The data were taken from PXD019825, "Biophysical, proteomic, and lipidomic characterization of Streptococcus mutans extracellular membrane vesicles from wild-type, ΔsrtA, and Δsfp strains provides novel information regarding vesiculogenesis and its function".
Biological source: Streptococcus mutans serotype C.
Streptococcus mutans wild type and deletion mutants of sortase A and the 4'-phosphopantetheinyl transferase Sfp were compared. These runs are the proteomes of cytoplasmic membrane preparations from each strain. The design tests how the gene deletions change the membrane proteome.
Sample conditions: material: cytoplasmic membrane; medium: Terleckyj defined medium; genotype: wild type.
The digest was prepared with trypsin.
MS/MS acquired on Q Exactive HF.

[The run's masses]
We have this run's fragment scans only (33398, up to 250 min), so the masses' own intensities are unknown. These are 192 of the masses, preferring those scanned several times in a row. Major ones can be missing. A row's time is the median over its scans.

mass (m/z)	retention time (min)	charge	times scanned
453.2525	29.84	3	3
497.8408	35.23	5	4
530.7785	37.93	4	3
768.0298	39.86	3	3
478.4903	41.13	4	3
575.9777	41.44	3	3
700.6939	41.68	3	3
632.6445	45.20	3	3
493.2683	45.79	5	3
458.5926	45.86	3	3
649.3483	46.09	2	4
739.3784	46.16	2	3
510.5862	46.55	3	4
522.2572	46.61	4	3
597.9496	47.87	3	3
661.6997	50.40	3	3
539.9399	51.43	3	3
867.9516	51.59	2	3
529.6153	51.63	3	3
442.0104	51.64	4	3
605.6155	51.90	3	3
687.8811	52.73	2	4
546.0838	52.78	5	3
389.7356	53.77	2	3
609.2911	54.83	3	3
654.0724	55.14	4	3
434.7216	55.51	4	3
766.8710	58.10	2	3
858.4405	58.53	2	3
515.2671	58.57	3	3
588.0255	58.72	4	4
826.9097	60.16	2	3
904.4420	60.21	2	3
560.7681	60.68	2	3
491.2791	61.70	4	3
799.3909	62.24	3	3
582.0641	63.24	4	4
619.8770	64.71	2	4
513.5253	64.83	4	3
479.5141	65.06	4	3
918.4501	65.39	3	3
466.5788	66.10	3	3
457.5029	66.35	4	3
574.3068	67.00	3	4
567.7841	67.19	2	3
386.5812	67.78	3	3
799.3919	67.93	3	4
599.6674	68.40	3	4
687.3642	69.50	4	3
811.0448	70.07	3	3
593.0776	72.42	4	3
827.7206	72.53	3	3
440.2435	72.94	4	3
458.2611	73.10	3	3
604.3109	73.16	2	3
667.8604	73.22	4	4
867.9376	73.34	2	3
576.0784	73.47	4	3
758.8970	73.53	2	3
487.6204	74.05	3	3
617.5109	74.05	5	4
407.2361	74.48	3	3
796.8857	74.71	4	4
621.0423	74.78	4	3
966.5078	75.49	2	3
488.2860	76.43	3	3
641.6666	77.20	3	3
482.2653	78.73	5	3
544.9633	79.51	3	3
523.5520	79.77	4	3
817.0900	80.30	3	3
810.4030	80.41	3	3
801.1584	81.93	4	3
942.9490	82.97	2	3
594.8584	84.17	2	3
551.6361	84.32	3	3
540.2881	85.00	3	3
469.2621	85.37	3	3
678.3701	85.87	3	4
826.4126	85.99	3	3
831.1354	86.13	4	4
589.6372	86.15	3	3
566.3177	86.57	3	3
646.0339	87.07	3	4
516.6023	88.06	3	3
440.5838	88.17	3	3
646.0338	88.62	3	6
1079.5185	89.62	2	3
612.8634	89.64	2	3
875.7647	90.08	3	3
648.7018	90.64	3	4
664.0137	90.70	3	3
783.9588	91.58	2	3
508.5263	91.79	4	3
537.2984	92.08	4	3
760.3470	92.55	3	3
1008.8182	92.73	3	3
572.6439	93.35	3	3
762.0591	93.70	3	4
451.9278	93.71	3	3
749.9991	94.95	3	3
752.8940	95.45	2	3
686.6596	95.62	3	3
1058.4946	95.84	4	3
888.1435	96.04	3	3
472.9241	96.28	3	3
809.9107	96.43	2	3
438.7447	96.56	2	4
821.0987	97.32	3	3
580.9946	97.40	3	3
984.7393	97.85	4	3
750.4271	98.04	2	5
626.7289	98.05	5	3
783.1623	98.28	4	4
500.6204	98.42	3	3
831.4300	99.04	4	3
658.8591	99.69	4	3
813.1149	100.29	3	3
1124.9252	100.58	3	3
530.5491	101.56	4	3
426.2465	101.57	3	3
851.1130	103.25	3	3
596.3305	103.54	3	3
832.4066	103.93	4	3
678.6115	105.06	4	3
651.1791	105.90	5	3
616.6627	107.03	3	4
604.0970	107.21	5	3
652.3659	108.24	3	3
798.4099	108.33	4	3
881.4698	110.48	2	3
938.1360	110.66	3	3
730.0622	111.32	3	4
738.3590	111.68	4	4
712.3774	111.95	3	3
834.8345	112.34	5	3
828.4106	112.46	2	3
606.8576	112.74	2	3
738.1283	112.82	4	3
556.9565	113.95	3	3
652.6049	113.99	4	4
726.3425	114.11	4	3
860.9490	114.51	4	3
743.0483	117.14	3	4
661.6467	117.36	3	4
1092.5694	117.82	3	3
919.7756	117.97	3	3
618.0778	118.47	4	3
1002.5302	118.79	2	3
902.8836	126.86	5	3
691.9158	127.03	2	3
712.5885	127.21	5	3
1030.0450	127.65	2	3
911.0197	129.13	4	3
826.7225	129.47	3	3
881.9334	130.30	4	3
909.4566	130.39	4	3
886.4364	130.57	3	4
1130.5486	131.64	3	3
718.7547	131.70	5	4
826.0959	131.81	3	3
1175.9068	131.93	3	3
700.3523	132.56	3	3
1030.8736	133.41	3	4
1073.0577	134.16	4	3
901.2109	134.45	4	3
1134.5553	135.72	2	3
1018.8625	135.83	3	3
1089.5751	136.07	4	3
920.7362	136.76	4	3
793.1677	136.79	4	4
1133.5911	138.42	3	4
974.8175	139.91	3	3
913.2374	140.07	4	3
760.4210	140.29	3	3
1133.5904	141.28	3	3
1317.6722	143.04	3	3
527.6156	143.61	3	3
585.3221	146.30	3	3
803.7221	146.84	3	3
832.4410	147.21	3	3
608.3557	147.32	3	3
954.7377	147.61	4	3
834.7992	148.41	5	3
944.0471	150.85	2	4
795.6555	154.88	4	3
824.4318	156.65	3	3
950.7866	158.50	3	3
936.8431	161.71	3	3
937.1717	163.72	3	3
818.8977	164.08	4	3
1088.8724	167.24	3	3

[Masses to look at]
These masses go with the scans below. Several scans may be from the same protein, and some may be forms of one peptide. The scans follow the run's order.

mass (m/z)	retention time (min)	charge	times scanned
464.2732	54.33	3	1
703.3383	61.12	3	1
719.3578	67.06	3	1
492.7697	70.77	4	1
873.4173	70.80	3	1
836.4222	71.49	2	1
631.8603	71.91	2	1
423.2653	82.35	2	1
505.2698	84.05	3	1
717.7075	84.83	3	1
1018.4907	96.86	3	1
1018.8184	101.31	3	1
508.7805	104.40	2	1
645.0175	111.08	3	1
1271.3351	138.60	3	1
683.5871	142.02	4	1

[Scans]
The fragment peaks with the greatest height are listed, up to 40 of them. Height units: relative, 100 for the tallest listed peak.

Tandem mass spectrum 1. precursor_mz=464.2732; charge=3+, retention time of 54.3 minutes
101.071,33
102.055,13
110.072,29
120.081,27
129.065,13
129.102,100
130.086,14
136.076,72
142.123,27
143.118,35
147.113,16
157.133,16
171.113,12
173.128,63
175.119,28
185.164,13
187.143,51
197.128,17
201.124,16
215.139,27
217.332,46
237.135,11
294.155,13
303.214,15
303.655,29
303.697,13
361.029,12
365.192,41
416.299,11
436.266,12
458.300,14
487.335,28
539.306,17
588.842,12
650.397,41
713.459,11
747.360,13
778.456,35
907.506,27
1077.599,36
Possible identities:
1) ITVGLEQYALRK (confidence 99%)
Peaks accounted for: 147.113 y1, 303.214 y2, 416.299 y3, 487.335 y4, 650.397 y5, 778.456 y6, 907.506 y7, 1077.599 y9, 539.306 y9²⁺, 588.842 y10²⁺, 215.139 b2, 129.102 y1-H2O, 130.086 y1-NH3, 197.128 b2-H2O, 187.143 a2, 101.071 imm(Q), 102.055 imm(E), 136.076 imm(Y)

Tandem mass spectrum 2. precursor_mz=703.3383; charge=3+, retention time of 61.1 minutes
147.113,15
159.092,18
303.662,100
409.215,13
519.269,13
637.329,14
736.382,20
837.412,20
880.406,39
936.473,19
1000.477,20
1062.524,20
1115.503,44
Possible identities:
1) LSHALDENIDYTGRFTQQ (confidence 90%)
Peaks accounted for: 736.382 y6, 837.412 y7, 1000.477 y8, 1115.503 y9, 409.215 b4, 637.329 b6, 880.406 b8

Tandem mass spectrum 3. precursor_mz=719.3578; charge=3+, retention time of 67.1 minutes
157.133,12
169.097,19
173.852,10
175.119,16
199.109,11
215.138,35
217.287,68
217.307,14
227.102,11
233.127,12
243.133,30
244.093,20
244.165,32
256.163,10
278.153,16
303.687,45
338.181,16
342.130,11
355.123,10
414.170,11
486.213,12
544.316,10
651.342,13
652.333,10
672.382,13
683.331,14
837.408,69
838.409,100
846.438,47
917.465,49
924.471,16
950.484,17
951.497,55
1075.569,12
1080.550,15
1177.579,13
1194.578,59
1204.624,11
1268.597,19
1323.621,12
Possible identities:
1) LTEGTSYINPYASSQIANAR (confidence 90%)
Peaks accounted for: 175.119 y1, 544.316 y5, 672.382 y6, 846.438 y8, 917.465 y9, 1080.550 y10, 1177.579 y11, 215.138 b2

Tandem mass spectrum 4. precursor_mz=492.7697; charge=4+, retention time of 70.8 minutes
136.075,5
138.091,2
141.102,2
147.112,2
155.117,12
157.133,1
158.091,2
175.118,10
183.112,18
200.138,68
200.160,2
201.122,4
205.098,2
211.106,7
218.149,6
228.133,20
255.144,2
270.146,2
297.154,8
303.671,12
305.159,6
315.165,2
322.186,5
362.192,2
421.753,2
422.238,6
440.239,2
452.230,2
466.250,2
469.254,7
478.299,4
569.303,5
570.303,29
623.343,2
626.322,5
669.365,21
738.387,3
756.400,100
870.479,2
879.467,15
Possible identities:
1) TGVKKENILFDPGFGFAK (confidence 90%)
Peaks accounted for: 147.112 y1, 218.149 y2, 183.112 y3²⁺, 422.238 y4, 569.303 y5, 626.322 y6, 362.192 y7²⁺, 322.186 b6²⁺, 623.343 b11²⁺, 200.138 y2-H2O, 201.122 y2-NH3, 305.159 y6-NH3²⁺

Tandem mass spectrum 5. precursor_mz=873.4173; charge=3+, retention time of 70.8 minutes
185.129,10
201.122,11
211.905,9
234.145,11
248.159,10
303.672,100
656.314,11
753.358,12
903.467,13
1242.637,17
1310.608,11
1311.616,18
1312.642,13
Possible identities:
1) ISVADYDQNKTTFDVVVEGSSDTK (confidence 60%)
2) none of these (confidence 40%)
Peaks accounted for: 248.159 y2, 201.122 b2

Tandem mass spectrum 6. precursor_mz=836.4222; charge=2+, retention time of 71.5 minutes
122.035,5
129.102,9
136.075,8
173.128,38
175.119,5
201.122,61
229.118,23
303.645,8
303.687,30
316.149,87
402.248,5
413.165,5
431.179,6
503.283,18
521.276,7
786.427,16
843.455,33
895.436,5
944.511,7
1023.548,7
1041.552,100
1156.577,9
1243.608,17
Possible identities:
1) SLDLSDPTGPSVLQDK (confidence 99%)
Peaks accounted for: 503.283 y4, 786.427 y7, 843.455 y8, 944.511 y9, 1041.552 y10, 521.276 y10²⁺, 1156.577 y11, 1243.608 y12, 201.122 b2, 316.149 b3, 129.102 y1-H2O, 1023.548 y10-H2O, 173.128 a2, 229.118 int LD

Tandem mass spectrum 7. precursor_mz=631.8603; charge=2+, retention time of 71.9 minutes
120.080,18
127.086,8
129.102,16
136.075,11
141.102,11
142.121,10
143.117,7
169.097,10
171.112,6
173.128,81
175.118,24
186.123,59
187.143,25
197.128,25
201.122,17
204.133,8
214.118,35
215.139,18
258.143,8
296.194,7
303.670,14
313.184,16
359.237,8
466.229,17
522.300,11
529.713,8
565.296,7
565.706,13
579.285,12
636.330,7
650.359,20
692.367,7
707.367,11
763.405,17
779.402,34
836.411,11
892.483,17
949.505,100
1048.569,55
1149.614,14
Compared with scan 1, this peptide measures about 128.09 Da lighter. The peaks in common include scan 1's b2. Shifted by that mass: scan 1's y2 to 175.118 (y1 here), y4 to 359.237 (y3 here), y5 to 522.300 (y4 here), y6 to 650.359 (y5 here), y7 to 779.402 (y6 here).
Possible identities:
1) ITVGLEQYALR (confidence 99%)
Peaks accounted for: 175.118 y1, 359.237 y3, 522.300 y4, 650.359 y5, 779.402 y6, 892.483 y7, 949.505 y8, 1048.569 y9, 1149.614 y10, 215.139 b2, 197.128 b2-H2O, 296.194 b3-H2O, 187.143 a2, 143.117 int GL-CO, 171.112 int GL, 173.128 int TV-CO, 201.122 int TV, 258.143 int TVG, 136.075 imm(Y)
Likely also present: NVVLEAAVFDGK [z=2] - 204.133 y2, 214.118 b2, 313.184 b3, 466.229 y4, 565.296 y5, 636.330 y6, 707.367 y7, 836.411 y8

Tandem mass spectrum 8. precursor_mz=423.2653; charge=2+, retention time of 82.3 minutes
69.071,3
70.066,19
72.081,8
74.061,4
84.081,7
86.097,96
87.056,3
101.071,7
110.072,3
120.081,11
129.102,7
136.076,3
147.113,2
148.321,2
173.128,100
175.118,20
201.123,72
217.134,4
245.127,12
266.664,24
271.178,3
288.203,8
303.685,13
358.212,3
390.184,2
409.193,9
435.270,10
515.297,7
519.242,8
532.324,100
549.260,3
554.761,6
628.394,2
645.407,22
Possible identities:
1) SLLPFIR (confidence 99%)
Peaks accounted for: 175.118 y1, 288.203 y2, 435.270 y3, 532.324 y4, 266.664 y4²⁺, 645.407 y5, 201.123 b2, 271.178 y2-NH3, 515.297 y4-NH3, 173.128 a2, 217.134 int PF-CO, 245.127 int PF, 358.212 int LPF, 70.066 imm(P), 86.097 imm(L/I), 120.081 imm(F)

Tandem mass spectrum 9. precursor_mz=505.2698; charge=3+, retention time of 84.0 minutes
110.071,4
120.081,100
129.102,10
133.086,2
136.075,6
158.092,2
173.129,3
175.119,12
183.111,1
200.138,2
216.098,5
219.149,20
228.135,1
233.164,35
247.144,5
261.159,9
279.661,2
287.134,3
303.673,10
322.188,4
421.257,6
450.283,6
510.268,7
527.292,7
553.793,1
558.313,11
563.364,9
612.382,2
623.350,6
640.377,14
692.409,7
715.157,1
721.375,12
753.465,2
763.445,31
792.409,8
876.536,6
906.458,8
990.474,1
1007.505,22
Possible identities:
1) FLFVTNAYHVFR (confidence 99%)
Peaks accounted for: 175.119 y1, 322.188 y2, 421.257 y3, 558.313 y4, 279.661 y4²⁺, 721.375 y5, 792.409 y6, 906.458 y7, 1007.505 y8, 553.793 y9²⁺, 261.159 b2, 158.092 y1-NH3, 990.474 y8-NH3, 233.164 a2, 216.098 int TN, 219.149 int FV-CO, 247.144 int FV, 287.134 int TNA, 110.071 imm(H), 120.081 imm(F), 136.075 imm(Y)

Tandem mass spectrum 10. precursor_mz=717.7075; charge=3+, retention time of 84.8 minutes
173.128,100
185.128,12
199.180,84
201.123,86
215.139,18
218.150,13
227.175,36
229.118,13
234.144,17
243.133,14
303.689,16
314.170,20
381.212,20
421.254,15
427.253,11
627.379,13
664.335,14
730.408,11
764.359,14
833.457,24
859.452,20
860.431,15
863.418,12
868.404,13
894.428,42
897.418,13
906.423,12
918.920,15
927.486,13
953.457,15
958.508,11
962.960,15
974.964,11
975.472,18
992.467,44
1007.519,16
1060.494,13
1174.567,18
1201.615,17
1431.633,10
Possible identities:
1) DITTREFEVTVENDGIIAK isolated at M+1 (confidence 90%)
Peaks accounted for: 218.150 y2, 730.408 y7, 859.452 y8, 229.118 b2, 863.418 b7, 992.467 b8, 1174.567 b10-H2O, 201.123 a2

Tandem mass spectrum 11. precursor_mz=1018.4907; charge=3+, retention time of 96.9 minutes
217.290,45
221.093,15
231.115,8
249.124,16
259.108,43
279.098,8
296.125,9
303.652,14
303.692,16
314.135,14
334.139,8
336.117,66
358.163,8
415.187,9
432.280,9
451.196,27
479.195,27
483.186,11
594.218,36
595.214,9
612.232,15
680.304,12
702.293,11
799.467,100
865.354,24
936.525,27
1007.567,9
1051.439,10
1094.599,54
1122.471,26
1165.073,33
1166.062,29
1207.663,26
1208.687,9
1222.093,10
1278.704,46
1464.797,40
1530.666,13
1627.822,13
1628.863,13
Possible identities:
1) EFGYDIPSETTGEYWAISAHPNGVSVVK (confidence 90%)
Peaks accounted for: 432.280 y4, 799.467 y8, 936.525 y9, 1007.567 y10, 1094.599 y11, 1207.663 y12, 1278.704 y13, 1464.797 y14, 1165.073 y22²⁺, 334.139 b3, 612.232 b5, 259.108 b2-H2O, 479.195 b4-H2O, 594.218 b5-H2O, 249.124 a2, 221.093 int GY, 279.098 int YD, 296.125 int PSE-H2O, 314.135 int PSE, 336.117 int GYD, 483.186 int FGYD

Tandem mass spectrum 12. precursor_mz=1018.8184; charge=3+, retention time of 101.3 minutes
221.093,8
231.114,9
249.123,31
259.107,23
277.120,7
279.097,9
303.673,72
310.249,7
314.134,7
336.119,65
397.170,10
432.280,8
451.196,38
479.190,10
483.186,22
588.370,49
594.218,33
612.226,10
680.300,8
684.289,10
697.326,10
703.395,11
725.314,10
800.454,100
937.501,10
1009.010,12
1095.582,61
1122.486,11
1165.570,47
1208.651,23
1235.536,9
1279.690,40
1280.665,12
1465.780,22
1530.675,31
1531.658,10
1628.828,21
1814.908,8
Compared with scan 11, the neutral mass is about 0.98 Da heavier. The peaks in common include scan 11's b5 and y4. Shifted by that mass: scan 11's y8 to 800.454, y9 to 937.501, y11 to 1095.582, y12 to 1208.651, y13 to 1279.690.
Possible identities:
1) EFGYDIPSETTGEYWAISAHPN[Deamidated]GVSVVK (confidence 99%)
Peaks accounted for: 432.280 y4, 588.370 y6, 703.395 y7, 800.454 y8, 937.501 y9, 1095.582 y11, 1208.651 y12, 1279.690 y13, 1465.780 y14, 1628.828 y15, 1814.908 y17, 1009.010 y19²⁺, 1165.570 y22²⁺, 277.120 b2, 612.226 b5, 725.314 b6, 259.107 b2-H2O, 479.190 b4-H2O, 594.218 b5-H2O, 249.123 a2, 221.093 int GY, 279.097 int YD, 314.134 int PSE, 336.119 int GYD, 483.186 int FGYD

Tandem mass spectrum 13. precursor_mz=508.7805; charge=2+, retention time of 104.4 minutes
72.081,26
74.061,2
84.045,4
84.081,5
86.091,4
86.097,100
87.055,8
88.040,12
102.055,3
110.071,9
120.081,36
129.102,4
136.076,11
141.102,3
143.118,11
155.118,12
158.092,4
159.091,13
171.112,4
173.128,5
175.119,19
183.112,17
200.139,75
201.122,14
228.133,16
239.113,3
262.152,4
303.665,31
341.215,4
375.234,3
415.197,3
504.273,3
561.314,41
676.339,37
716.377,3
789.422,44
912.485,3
Possible identities:
1) NLLDWLSR (confidence 99%)
Peaks accounted for: 175.119 y1, 262.152 y2, 375.234 y3, 561.314 y4, 676.339 y5, 789.422 y6, 228.133 b2, 341.215 b3, 158.092 y1-NH3, 87.055 a1, 200.139 a2, 173.128 int LS-CO, 183.112 int LS-H2O, 201.122 int LS, 415.197 int LDW, 86.097 imm(L/I), 88.040 imm(D), 159.091 imm(W)

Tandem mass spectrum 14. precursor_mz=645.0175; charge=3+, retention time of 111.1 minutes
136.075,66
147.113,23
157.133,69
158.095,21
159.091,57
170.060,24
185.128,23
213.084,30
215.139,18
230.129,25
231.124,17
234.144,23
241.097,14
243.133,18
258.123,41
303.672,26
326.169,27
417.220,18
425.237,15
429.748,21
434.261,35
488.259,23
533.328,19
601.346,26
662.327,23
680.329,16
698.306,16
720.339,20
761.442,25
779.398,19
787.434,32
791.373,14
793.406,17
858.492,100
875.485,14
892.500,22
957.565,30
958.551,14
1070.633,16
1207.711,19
Possible identities:
1) MQQTAPYLLVSVLAGQGR isolated at M+1 (confidence 60%)
2) none of these (confidence 40%)
Peaks accounted for: 417.220 y4, 488.259 y5, 601.346 y6, 787.434 y8, 158.095 y1-NH3, 892.500 y17-NH3²⁺, 136.075 imm(Y)

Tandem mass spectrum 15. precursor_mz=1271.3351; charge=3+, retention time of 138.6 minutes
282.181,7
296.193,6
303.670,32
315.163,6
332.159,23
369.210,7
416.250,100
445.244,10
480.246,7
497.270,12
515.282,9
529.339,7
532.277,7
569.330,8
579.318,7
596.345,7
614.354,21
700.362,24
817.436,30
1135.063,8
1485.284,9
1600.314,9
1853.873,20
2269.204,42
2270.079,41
Possible identities:
1) VTVSNLPAYISSVVIPVWTDKNNQDDIQWIPATK (confidence 60%)
2) none of these (confidence 40%)
Peaks accounted for: 416.250 y4, 529.339 y5, 1135.063 y19²⁺, 614.354 b6, 1485.284 b27²⁺, 282.181 b3-H2O, 369.210 b4-H2O, 596.345 b6-H2O, 332.159 int PAY, 445.244 int LPAY, 532.277 int PAYIS

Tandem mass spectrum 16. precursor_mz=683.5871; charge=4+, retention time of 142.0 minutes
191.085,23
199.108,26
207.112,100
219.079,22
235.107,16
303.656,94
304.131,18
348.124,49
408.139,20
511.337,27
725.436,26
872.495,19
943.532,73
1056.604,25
Possible identities:
1) SFSMEIPESFYDELIAFVDHKVK (confidence 90%)
Peaks accounted for: 511.337 y4, 725.436 y6, 872.495 y7, 943.532 y8, 1056.604 y9, 235.107 b2, 304.131 b3-H2O, 207.112 a2, 191.085 int SM-CO, 219.079 int SM, 348.124 int SME, 408.139 int YDE

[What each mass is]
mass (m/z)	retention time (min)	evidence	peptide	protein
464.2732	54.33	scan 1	ITVGLEQYALRK	pmi
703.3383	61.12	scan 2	LSHALDENIDYTGRFTQQ	atlA
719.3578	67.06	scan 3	LTEGTSYINPYASSQIANAR	atlA
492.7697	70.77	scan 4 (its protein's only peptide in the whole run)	TGVKKENILFDPGFGFAK	folP (rests on one peptide)
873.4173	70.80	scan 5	ISVADYDQNKTTFDVVVEGSSDTK (uncertain)	atlA (or a close relative), if the peptide is right
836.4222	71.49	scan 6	SLDLSDPTGPSVLQDK	NADPH-dependent FMN reductase-like domain-containing protein (Q8DWD8)
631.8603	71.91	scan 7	ITVGLEQYALR	pmi
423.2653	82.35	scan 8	SLLPFIR	NADPH-dependent FMN reductase-like domain-containing protein (Q8DWD8)
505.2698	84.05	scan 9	FLFVTNAYHVFR	YdcF family protein (A0AAX1K0R5)
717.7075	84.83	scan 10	DITTREFEVTVENDGIIAK isolated at M+1	-
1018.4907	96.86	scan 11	EFGYDIPSETTGEYWAISAHPNGVSVVK	pmi
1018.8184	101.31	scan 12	EFGYDIPSETTGEYWAISAHPN[Deamidated]GVSVVK	pmi
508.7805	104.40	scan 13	NLLDWLSR	NADPH-dependent FMN reductase-like domain-containing protein (Q8DWD8)
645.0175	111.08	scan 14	MQQTAPYLLVSVLAGQGR isolated at M+1 (uncertain)	pmi, if the peptide is right
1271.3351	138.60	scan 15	VTVSNLPAYISSVVIPVWTDKNNQDDIQWIPATK (uncertain)	atlA, if the peptide is right
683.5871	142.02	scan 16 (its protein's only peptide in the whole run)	SFSMEIPESFYDELIAFVDHKVK	YlxR family protein (A0AAX1K062) (rests on one peptide)

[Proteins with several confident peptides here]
- Scans 1, 7, 11 and 12: 3 peptides of Mannose-6-phosphate isomerase (pmi, Q59935). These scans cover residues 24-51 and 276-287 of its 316 residues. Scan 14 may belong here too.
- Scans 2 and 3: 2 peptides of Lysozyme (atlA, B0I2Y7). These scans cover residues 805-824 and 962-979 of its 979 residues. Scans 5 and 15 may belong here too.
- Scans 6, 8 and 13: 3 peptides of NADPH-dependent FMN reductase-like domain-containing protein (SMU_125, Q8DWD8). These scans cover residues 88-111 and 133-139 of its 184 residues.